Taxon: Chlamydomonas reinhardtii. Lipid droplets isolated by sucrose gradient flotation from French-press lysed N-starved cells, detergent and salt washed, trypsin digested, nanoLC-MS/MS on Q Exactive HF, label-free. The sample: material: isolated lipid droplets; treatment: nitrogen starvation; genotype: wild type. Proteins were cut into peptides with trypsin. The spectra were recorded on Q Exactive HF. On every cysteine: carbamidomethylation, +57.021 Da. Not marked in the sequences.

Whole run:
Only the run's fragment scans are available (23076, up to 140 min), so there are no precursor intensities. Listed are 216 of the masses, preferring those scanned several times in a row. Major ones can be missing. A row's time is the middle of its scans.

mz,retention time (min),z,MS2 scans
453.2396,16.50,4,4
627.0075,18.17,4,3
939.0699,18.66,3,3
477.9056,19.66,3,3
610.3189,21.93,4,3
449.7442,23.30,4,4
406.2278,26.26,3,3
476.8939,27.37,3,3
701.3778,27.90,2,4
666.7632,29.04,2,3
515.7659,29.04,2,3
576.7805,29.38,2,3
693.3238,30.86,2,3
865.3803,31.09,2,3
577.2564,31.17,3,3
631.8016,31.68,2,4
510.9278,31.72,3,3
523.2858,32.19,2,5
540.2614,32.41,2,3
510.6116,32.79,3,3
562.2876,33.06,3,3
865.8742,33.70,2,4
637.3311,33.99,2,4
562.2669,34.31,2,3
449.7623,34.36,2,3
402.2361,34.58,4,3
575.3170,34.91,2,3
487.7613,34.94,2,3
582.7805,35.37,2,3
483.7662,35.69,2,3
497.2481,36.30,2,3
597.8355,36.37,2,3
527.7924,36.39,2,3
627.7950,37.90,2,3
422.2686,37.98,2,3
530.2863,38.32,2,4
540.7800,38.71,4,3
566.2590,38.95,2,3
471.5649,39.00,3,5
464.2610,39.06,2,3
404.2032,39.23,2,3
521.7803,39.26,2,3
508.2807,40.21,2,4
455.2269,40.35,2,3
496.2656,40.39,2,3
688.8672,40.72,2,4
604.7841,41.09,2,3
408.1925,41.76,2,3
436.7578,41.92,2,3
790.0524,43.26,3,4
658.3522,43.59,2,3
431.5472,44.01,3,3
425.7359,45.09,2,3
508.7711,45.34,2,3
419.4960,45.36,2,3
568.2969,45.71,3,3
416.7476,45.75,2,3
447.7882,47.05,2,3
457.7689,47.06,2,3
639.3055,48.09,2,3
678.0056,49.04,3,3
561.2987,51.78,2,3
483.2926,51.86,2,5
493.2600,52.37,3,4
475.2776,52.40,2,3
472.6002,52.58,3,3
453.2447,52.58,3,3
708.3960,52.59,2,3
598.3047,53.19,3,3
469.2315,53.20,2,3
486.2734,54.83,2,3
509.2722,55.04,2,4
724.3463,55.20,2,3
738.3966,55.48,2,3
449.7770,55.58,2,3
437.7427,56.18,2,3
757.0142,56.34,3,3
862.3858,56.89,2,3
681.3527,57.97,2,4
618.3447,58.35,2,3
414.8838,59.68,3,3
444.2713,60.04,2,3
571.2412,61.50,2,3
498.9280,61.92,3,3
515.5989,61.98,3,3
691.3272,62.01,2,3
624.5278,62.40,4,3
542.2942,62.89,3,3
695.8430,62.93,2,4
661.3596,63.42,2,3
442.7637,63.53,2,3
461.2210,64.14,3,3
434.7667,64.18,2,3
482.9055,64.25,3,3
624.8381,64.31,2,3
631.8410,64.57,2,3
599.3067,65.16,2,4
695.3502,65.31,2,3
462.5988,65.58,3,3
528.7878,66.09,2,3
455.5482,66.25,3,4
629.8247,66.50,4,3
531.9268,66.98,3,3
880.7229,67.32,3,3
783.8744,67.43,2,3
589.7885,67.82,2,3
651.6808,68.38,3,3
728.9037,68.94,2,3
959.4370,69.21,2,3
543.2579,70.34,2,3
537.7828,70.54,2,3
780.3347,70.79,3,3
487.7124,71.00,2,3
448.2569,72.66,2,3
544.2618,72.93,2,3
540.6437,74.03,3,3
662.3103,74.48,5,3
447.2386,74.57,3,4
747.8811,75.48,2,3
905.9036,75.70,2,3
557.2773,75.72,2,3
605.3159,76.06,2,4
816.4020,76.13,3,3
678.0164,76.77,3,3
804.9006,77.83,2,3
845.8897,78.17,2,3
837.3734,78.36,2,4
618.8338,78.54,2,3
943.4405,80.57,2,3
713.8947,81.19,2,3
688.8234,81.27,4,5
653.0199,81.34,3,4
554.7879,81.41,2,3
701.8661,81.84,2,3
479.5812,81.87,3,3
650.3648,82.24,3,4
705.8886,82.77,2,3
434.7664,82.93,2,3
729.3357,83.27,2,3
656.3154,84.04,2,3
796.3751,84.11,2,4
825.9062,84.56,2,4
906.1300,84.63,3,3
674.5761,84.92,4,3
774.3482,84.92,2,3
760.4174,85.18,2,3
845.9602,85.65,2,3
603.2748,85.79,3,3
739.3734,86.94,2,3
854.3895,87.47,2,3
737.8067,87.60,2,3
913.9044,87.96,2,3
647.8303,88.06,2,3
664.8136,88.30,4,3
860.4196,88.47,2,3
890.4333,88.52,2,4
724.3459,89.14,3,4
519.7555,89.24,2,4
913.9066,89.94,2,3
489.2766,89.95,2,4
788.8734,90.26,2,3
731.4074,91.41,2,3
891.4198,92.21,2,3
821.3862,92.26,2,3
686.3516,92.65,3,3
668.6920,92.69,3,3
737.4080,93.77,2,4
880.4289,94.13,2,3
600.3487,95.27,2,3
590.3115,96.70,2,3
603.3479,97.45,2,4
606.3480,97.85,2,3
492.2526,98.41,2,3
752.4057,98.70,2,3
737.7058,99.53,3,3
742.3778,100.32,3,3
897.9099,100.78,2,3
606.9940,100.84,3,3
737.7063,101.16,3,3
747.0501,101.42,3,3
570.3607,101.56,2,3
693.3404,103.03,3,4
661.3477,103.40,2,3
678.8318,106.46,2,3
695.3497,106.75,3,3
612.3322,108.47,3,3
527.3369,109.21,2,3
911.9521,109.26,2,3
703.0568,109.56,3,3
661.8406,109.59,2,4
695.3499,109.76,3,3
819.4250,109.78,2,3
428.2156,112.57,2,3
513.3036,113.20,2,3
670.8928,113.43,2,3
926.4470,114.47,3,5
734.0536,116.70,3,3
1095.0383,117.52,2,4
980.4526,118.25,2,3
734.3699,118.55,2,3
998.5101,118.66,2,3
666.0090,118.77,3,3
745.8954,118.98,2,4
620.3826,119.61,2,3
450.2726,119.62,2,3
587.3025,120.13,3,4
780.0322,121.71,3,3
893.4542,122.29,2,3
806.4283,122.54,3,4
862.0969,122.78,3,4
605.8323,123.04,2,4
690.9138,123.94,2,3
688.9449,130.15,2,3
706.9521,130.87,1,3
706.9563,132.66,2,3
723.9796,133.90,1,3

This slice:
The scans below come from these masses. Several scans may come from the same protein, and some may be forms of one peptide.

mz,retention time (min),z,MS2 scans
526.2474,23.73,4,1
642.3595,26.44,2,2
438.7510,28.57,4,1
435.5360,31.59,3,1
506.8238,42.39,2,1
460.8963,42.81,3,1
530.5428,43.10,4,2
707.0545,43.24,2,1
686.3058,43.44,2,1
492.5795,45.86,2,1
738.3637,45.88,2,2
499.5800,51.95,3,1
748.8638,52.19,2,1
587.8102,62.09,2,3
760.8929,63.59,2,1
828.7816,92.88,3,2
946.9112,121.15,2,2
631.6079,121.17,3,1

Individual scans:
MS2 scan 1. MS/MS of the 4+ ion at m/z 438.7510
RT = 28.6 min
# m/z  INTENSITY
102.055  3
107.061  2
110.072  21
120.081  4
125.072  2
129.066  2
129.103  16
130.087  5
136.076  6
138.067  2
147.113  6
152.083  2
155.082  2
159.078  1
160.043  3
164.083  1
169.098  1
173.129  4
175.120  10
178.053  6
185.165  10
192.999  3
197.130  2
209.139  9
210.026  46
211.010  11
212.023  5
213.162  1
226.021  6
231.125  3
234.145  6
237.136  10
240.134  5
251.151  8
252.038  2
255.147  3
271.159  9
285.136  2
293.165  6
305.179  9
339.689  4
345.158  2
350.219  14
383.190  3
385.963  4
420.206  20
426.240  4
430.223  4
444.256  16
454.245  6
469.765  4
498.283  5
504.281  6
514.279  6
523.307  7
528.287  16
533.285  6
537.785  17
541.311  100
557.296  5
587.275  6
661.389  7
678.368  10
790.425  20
Ranking:
- VLHVTKHFEKIDASK (prob. 99%)
From: Acyl carrier protein (CHLRE_16g673109v5, Q6UKY4)
Explained peaks: y1 at 147.113, y2 at 234.145, y3 at 305.179, y4 at 420.206, y5 at 533.285, y6 at 661.389, y7 at 790.425, y9²⁺ at 537.785, b2 at 213.162, b3 at 350.219, y1-H2O at 129.103, y1-NH3 at 130.087, a2 at 185.165, int. TKHF at 514.279, immonium E at 102.055, immonium H at 110.072, immonium F at 120.081

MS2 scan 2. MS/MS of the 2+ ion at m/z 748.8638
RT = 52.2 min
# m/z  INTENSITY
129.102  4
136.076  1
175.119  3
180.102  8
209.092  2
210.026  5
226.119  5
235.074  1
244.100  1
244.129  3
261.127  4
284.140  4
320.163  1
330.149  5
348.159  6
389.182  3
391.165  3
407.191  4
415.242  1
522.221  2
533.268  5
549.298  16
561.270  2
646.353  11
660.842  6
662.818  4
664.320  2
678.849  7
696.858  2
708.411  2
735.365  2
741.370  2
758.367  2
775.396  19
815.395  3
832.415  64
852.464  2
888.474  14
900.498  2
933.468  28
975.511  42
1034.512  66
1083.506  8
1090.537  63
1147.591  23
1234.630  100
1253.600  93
Ranking:
- DKYDSLELTQER (prob. 99%)
From: Mitochondrial import inner membrane translocase subunit Tim21 (CHLRE_09g405550v5, A0A2K3DF96)
Explained peaks: y1 at 175.119, y4 at 533.268, y5 at 646.353, y6 at 775.396, y7 at 888.474, y8 at 975.511, y9 at 1090.537, y10 at 1253.600, b2 at 244.129, b3 at 407.191, b4 at 522.221, y6-NH3 at 758.367, b2-H2O at 226.119, b3-H2O at 389.182, immonium Y at 136.076
Probably mixed in: IM(ox)SLTTPADVSSTR (2+), giving b2 at 261.127, b3 at 348.159, y5 at 549.298, y7 at 735.365, y8 at 832.415, y9 at 933.468, y10 at 1034.512, y11 at 1147.591, y12 at 1234.630

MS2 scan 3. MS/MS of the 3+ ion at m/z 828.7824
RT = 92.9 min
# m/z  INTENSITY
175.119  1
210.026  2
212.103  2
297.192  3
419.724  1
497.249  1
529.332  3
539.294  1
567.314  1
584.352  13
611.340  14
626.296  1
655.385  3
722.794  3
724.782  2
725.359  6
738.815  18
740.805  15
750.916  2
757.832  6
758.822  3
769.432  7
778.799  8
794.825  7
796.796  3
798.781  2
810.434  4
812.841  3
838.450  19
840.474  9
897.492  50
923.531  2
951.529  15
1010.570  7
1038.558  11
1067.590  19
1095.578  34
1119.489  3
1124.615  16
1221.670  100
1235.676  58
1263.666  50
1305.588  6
Ranking:
- RPQDEVLLSGPAPGGIGANAPQAIR (prob. 99%)
From: Uncharacterized protein (CHLRE_14g608600v5, A0A2K3CX45)
Explained peaks: y1 at 175.119, y5 at 584.352, y6 at 655.385, y7 at 769.432, y8 at 840.474, y9 at 897.492, y10 at 1010.570, y11 at 1067.590, y12 at 1124.615, y13 at 1221.670, y13²⁺ at 611.340, b4 at 497.249, b5 at 626.296, b6 at 725.359, b7 at 838.450, b7²⁺ at 419.724, b8 at 951.529, b9 at 1038.558, b10 at 1095.578, b12 at 1263.666, b10-H2O²⁺ at 539.294, a8 at 923.531, a12 at 1235.676, int. PGG at 212.103

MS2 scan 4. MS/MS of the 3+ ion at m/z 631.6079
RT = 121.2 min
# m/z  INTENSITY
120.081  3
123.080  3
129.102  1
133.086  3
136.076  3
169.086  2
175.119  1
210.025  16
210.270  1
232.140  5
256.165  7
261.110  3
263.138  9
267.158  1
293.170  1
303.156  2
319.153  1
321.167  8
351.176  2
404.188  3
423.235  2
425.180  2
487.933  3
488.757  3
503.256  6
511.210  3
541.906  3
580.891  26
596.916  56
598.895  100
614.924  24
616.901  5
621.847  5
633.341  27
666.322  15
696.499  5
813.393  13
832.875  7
Ranking:
- DCEGYVADGLFYVGDGR (prob. 90%)
From: Ammonium transporter (CHLRE_13g569850v5, A8HSA2)
Explained peaks: y1 at 175.119, y2 at 232.140, y4 at 404.188, y5 at 503.256, y6 at 666.322, y7 at 813.393, immonium F at 120.081, immonium Y at 136.076

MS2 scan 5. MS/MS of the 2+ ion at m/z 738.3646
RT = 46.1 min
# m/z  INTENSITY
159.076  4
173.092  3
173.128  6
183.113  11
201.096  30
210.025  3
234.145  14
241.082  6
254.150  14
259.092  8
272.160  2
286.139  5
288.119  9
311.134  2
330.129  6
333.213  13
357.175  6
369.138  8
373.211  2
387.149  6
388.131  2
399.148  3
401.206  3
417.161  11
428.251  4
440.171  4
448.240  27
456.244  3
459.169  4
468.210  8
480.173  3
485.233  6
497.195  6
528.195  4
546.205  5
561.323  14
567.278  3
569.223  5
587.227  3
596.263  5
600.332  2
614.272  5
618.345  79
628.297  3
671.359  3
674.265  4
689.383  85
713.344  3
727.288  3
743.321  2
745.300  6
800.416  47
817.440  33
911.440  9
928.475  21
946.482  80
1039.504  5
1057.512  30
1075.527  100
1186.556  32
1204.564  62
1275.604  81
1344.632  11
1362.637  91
Ranking:
- ISAEEEQAGLDVSK (prob. 99%)
From: Ammonium transporter (CHLRE_13g569850v5, A8HSA2)
Explained peaks: y2 at 234.145, y3 at 333.213, y4 at 448.240, y5 at 561.323, y6 at 618.345, y7 at 689.383, y8 at 817.440, y9 at 946.482, y10 at 1075.527, y11 at 1204.564, y12 at 1275.604, y13 at 1362.637, b3 at 272.160, b4 at 401.206, y6-H2O at 600.332, y8-NH3 at 800.416, y9-H2O at 928.475, y10-H2O at 1057.512, y11-H2O at 1186.556, y13-H2O at 1344.632, b2-H2O at 183.113, b3-H2O at 254.150, a2 at 173.128, int. SA at 159.076, int. EE-H2O at 241.082, int. EE at 259.092, int. GLD at 286.139, int. SAE at 288.119, int. AEE at 330.129, int. AGLD at 357.175, int. EEQ-H2O at 369.138, int. EEQ at 387.149, int. SAEE at 417.161, int. AEEE at 459.169

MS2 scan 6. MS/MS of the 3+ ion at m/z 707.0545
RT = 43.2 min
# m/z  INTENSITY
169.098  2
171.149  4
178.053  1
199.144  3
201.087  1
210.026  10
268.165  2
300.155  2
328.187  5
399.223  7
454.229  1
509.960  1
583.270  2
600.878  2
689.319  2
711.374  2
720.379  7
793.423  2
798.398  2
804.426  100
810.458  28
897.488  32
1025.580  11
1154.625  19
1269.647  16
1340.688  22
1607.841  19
Ranking:
- VVEAIPAVADEKSPQGKQPR (prob. 99%)
From: Gliding motility related CaM kinase (CHLRE_16g665364v5, Q6V8K6)
Explained peaks: y7 at 810.458, y8 at 897.488, y9 at 1025.580, y10 at 1154.625, y11 at 1269.647, y12 at 1340.688, y13²⁺ at 720.379, y15 at 1607.841, y15²⁺ at 804.426, b2 at 199.144, b3 at 328.187, b4 at 399.223, y7-NH3 at 793.423, y13-H2O²⁺ at 711.374, a2 at 171.149, int. PA at 169.098, int. EA at 201.087, int. PAV at 268.165, int. VEA at 300.155, int. PAVAD at 454.229, int. PAVADE at 583.270

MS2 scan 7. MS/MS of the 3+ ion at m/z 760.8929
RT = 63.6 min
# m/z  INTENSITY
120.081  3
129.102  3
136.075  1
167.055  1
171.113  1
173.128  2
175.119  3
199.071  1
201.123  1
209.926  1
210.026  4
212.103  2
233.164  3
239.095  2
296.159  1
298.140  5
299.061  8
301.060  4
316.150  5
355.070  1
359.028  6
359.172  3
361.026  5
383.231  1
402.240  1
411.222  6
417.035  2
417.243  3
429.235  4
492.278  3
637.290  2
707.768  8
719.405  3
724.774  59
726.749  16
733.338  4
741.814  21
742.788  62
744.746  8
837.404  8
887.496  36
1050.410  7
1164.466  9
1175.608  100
Ranking: unidentified

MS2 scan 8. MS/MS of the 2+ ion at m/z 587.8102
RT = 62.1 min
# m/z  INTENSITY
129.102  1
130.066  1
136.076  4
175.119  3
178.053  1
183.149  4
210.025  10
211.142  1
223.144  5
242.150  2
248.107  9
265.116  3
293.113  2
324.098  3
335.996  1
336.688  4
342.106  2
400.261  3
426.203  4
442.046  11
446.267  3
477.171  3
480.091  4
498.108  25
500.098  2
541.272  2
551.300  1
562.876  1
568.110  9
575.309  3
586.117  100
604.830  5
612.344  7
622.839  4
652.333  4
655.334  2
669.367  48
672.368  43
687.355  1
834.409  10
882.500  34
Ranking:
- YEPLPEGTLR (prob. 98%)
From: CAAX prenyl protease (CHLRE_07g356150v5, A0A2K3DLM4)
Explained peaks: y1 at 175.119, y4 at 446.267, y5 at 575.309, y6 at 672.368, y6²⁺ at 336.688, y8 at 882.500, b2 at 293.113, y6-NH3 at 655.334, a2 at 265.116, immonium Y at 136.076

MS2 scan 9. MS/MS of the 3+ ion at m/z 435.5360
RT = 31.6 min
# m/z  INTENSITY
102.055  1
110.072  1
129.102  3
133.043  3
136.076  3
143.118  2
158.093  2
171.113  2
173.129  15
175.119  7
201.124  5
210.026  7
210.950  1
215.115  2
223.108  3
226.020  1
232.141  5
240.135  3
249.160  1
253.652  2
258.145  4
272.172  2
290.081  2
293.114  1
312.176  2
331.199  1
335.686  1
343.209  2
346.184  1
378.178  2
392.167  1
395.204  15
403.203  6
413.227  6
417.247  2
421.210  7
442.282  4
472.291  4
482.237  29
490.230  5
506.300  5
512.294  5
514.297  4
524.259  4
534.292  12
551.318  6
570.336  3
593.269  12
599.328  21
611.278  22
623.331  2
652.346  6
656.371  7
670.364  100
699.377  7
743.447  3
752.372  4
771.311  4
Ranking:
- KEYICESYGR (prob. 99%)
From: Ammonium transporter (CHLRE_13g569850v5, A8HSA2)
Explained peaks: y1 at 175.119, y2 at 232.141, y3 at 395.204, y4 at 482.237, y5 at 611.278, y6 at 771.311, b2 at 258.145, b3 at 421.210, b4 at 534.292, y1-NH3 at 158.093, y2-NH3 at 215.115, y3-NH3 at 378.178, y5-H2O at 593.269, b2-H2O at 240.135, b3-H2O at 403.203, a4 at 506.300, immonium E at 102.055, immonium C(cam) at 133.043, immonium Y at 136.076

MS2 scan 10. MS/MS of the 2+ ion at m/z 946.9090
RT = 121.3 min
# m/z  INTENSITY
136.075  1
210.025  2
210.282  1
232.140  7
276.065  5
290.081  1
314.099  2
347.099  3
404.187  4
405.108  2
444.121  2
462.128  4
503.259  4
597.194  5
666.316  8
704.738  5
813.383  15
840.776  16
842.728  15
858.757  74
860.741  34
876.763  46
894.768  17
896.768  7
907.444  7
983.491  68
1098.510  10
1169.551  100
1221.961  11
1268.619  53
The same neutral mass as scan 4, in a different charge state and at about the same time. Shared peaks include that scan's y2, y4, y5, y6 and y7.
Ranking:
- DCEGYVADGLFYVGDGR (prob. 99%)
From: Ammonium transporter (CHLRE_13g569850v5, A8HSA2)
Explained peaks: y2 at 232.140, y4 at 404.187, y5 at 503.259, y6 at 666.316, y7 at 813.383, y9 at 983.491, y10 at 1098.510, y11 at 1169.551, y12 at 1268.619, b2 at 276.065, b3 at 405.108, b4 at 462.128, b4-H2O at 444.121, int. CE at 290.081, int. CEG at 347.099, immonium Y at 136.075

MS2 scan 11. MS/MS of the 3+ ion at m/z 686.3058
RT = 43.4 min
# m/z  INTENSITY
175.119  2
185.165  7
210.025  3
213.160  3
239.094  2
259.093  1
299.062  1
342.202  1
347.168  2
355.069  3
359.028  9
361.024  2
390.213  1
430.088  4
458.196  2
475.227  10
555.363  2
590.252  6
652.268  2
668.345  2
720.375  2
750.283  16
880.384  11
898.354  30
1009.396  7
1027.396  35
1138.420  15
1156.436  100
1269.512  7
Ranking:
- VADNDHVEPAECSTAAGWK (prob. 60%)
- none of these (prob. 40%)
From: Uncharacterized protein (CHLRE_10g442800v5, A8II65), if the peptide is right
Explained peaks: y3 at 390.213, y7 at 720.375, b6 at 652.268, b8 at 880.384

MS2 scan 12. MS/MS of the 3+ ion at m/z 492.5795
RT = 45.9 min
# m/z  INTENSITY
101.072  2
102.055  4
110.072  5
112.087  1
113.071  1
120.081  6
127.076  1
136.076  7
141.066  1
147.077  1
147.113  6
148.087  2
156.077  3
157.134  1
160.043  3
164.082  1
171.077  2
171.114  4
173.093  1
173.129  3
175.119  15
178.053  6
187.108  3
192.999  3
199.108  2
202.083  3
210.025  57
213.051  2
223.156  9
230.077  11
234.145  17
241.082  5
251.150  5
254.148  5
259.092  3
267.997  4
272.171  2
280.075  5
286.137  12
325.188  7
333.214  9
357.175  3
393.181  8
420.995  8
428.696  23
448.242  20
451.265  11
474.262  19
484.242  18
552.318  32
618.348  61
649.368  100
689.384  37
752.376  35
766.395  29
Same neutral mass as scan 5, at another charge and at about the same time. Recurring here: scan 5's y2, y3, y4, y6 and y7.
Ranking:
- ISAEEEQAGLDVSK (prob. 90%)
From: Ammonium transporter (CHLRE_13g569850v5, A8HSA2)
Explained peaks: y1 at 147.113, y2 at 234.145, y3 at 333.214, y4 at 448.242, y6 at 618.348, y7 at 689.384, b3-H2O at 254.148, a2 at 173.129, int. AGLD at 357.175, immonium Q at 101.072, immonium E at 102.055

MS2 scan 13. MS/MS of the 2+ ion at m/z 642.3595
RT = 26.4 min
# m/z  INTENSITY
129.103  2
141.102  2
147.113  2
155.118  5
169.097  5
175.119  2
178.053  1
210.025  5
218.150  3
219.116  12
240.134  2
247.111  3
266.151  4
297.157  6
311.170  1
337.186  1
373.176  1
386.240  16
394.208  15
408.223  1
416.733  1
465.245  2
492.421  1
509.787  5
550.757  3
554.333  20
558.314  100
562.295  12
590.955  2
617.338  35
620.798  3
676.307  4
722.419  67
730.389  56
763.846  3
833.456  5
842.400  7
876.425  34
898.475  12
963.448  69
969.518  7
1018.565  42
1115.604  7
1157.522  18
Ranking:
- PAPPAQPAPAPAAK (prob. 99%)
From: Gliding motility related CaM kinase (CHLRE_16g665364v5, Q6V8K6)
Explained peaks: y1 at 147.113, y2 at 218.150, y4 at 386.240, y6 at 554.333, y8 at 722.419, y11 at 1018.565, y11²⁺ at 509.787, y12²⁺ at 558.314, b2 at 169.097, b3 at 266.151, b6 at 562.295, b8 at 730.389, b10 at 898.475, y1-H2O at 129.103, y9-NH3 at 833.456, a2 at 141.102, int. APA at 240.134, int. PAQ at 297.157, int. APAA at 311.170, int. APPA at 337.186, int. PPAQ at 394.208, int. PAPAA at 408.223, int. PAQPA at 465.245

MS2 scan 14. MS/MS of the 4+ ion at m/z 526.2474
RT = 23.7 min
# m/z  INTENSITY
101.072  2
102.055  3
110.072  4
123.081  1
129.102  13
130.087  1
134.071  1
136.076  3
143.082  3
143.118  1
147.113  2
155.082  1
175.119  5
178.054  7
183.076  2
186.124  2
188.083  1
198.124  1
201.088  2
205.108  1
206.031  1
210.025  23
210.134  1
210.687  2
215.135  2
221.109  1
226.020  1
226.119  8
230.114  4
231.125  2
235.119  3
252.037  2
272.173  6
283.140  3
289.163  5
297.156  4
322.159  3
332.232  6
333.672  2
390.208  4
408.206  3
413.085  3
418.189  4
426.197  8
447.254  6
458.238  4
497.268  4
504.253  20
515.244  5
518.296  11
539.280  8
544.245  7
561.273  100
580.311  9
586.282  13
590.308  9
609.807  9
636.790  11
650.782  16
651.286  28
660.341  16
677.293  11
Ranking:
- TQKHDGCLSSGEAAVGNTGGR (prob. 90%)
From: AB hydrolase-1 domain-containing protein (CHLRE_12g489200v5, A0A2K3D289)
Explained peaks: y1 at 175.119, y3 at 289.163, y4 at 390.208, y5 at 504.253, y6 at 561.273, y7 at 660.341, b2 at 230.114, b12²⁺ at 650.782, y6-NH3 at 544.245, y7-NH3²⁺ at 322.159, b13-H2O²⁺ at 677.293, int. AA at 143.082, int. EA-H2O at 183.076, int. EA at 201.088, immonium Q at 101.072, immonium E at 102.055, immonium H at 110.072

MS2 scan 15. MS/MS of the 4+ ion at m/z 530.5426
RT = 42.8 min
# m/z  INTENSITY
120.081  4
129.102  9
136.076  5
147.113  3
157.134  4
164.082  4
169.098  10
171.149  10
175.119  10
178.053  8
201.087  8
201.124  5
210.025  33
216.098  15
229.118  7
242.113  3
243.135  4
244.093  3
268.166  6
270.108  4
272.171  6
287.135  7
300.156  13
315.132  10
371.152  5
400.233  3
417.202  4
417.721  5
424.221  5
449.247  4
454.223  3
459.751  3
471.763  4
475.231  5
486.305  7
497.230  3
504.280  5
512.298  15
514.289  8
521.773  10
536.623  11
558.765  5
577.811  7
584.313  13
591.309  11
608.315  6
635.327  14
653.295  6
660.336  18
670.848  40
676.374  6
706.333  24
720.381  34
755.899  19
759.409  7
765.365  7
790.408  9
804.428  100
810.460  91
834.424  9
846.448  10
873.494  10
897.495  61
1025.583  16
Same neutral mass as scan 6, at another charge and at about the same time. The peaks in common include scan 6's y7, y8, y9, y13²⁺ and y15²⁺.
Ranking:
- VVEAIPAVADEKSPQGKQPR (prob. 99%)
From: Gliding motility related CaM kinase (CHLRE_16g665364v5, Q6V8K6)
Explained peaks: y1 at 175.119, y2 at 272.171, y3 at 400.233, y7 at 810.460, y8 at 897.495, y8²⁺ at 449.247, y9 at 1025.583, y10²⁺ at 577.811, y11²⁺ at 635.327, y12²⁺ at 670.848, y13²⁺ at 720.381, y14²⁺ at 755.899, y14³⁺ at 504.280, y15²⁺ at 804.428, y15³⁺ at 536.623, b5 at 512.298, b15-NH3²⁺ at 759.409, a2 at 171.149, int. PA at 169.098, int. EA at 201.087, int. VE-CO at 201.124, int. VE at 229.118, int. PAV at 268.166, int. VEA at 300.156

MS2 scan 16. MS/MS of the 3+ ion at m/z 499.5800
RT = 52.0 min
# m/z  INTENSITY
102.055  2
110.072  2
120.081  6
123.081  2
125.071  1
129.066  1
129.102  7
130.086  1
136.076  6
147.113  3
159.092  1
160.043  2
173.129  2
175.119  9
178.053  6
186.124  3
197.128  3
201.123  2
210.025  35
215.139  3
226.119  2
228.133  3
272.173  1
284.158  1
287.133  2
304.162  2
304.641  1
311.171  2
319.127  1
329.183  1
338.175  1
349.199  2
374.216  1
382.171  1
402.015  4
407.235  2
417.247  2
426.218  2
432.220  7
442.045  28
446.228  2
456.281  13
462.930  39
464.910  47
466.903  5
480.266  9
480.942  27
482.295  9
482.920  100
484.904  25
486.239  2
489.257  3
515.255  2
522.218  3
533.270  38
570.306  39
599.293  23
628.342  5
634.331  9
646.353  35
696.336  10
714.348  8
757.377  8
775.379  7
The same neutral mass as scan 2, in a different charge state and at about the same time. The peaks in common include scan 2's b4, y1, y4 and y5.
Ranking:
- DKYDSLELTQER (prob. 99%)
From: Mitochondrial import inner membrane translocase subunit Tim21 (CHLRE_09g405550v5, A0A2K3DF96)
Explained peaks: y1 at 175.119, y2 at 304.162, y3 at 432.220, y4 at 533.270, y5 at 646.353, b4 at 522.218, y2-NH3 at 287.133, y4-H2O at 515.255, y5-H2O at 628.342, y6-H2O at 757.377, b2-H2O at 226.119, immonium E at 102.055, immonium Y at 136.076

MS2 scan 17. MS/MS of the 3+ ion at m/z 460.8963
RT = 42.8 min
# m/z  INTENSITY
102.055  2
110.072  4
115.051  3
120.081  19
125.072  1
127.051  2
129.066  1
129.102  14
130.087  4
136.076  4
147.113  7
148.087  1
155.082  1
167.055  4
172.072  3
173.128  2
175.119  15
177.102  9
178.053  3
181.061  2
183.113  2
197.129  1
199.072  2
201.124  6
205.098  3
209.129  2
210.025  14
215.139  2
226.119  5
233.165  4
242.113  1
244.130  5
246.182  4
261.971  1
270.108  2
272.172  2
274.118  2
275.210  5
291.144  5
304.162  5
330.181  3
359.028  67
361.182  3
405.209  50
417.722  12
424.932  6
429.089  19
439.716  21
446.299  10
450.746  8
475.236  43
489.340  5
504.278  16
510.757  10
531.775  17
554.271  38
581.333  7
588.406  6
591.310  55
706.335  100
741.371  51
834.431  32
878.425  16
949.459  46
Ranking:
- GGGFLDKDSVTER (prob. 99%)
From: Acyl carrier protein (CHLRE_16g673109v5, Q6UKY4)
Explained peaks: y1 at 175.119, y2 at 304.162, y3 at 405.209, y4 at 504.278, y5 at 591.310, y6 at 706.335, y7 at 834.431, y7²⁺ at 417.722, y8 at 949.459, y8²⁺ at 475.236, y9²⁺ at 531.775, b2 at 115.051, b3 at 172.072, y4-NH3²⁺ at 244.130, int. VT-CO at 173.128, int. GF-CO at 177.102, int. VT-H2O at 183.113, int. VT at 201.124, int. GF at 205.098, immonium E at 102.055, immonium F at 120.081

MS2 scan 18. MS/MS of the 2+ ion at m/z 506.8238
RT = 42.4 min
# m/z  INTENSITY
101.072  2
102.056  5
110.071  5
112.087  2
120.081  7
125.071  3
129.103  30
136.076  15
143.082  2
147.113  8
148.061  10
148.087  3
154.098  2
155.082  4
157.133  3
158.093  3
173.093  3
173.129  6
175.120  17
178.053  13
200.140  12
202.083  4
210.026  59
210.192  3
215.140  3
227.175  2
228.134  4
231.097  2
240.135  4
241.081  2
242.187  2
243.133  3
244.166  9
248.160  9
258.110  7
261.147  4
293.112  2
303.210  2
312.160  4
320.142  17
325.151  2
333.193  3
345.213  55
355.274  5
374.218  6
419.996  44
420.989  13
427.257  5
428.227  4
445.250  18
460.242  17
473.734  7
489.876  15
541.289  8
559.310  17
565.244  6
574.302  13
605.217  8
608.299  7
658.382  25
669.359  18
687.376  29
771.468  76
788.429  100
Ranking:
- KLLVVDPTK (prob. 99%)
From: Gliding motility related CaM kinase (CHLRE_16g665364v5, Q6V8K6)
Explained peaks: y1 at 147.113, y2 at 248.160, y3 at 345.213, y4 at 460.242, y5 at 559.310, y6 at 658.382, y7 at 771.468, b2 at 242.187, b3 at 355.274, y1-H2O at 129.103, y5-H2O at 541.289, int. LVVD at 427.257

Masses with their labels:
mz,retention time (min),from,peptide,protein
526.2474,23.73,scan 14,TQKHDGCLSSGEAAVGNTGGR,AB hydrolase-1 domain-containing protein (A0A2K3D289)
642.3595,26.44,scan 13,PAPPAQPAPAPAAK,Gliding motility related CaM kinase (Q6V8K6)
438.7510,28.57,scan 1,VLHVTKHFEKIDASK,Acyl carrier protein (Q6UKY4)
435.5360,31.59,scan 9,KEYICESYGR,Ammonium transporter (A8HSA2)
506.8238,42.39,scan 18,KLLVVDPTK,Gliding motility related CaM kinase (Q6V8K6)
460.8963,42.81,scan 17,GGGFLDKDSVTER,Acyl carrier protein (Q6UKY4)
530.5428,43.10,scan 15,VVEAIPAVADEKSPQGKQPR,Gliding motility related CaM kinase (Q6V8K6)
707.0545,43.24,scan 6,VVEAIPAVADEKSPQGKQPR,Gliding motility related CaM kinase (Q6V8K6)
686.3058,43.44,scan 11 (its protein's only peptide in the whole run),VADNDHVEPAECSTAAGWK (uncertain),"Uncharacterized protein (A8II65), if the peptide is right (rests on one peptide)"
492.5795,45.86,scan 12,ISAEEEQAGLDVSK,Ammonium transporter (A8HSA2)
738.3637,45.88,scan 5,ISAEEEQAGLDVSK,Ammonium transporter (A8HSA2)
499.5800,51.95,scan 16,DKYDSLELTQER,Mitochondrial import inner membrane translocase subunit Tim21 (A0A2K3DF96)
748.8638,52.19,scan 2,DKYDSLELTQER,Mitochondrial import inner membrane translocase subunit Tim21 (A0A2K3DF96)
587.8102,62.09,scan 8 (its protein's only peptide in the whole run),YEPLPEGTLR,CAAX prenyl protease (A0A2K3DLM4) (rests on one peptide)
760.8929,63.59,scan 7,unassigned,-
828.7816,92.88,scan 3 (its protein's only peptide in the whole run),RPQDEVLLSGPAPGGIGANAPQAIR,Uncharacterized protein (A0A2K3CX45) (rests on one peptide)
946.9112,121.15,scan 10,DCEGYVADGLFYVGDGR,Ammonium transporter (A8HSA2)
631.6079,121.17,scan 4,DCEGYVADGLFYVGDGR,Ammonium transporter (A8HSA2)

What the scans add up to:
- Scans 1 and 17: 2 peptides of Acyl carrier protein (CHLRE_16g673109v5, Q6UKY4). These scans cover residues 43-70 of its 128 residues.
- Scans 4, 5, 9, 10 and 12: 3 peptides of Ammonium transporter (CHLRE_13g569850v5, A8HSA2). These scans cover residues 402-428 and 463-476 of its 499 residues.
- Scans 6, 13, 15 and 18: 3 peptides of Gliding motility related CaM kinase (CHLRE_16g665364v5, Q6V8K6). These scans cover residues 66-99 and 429-437 of its 465 residues.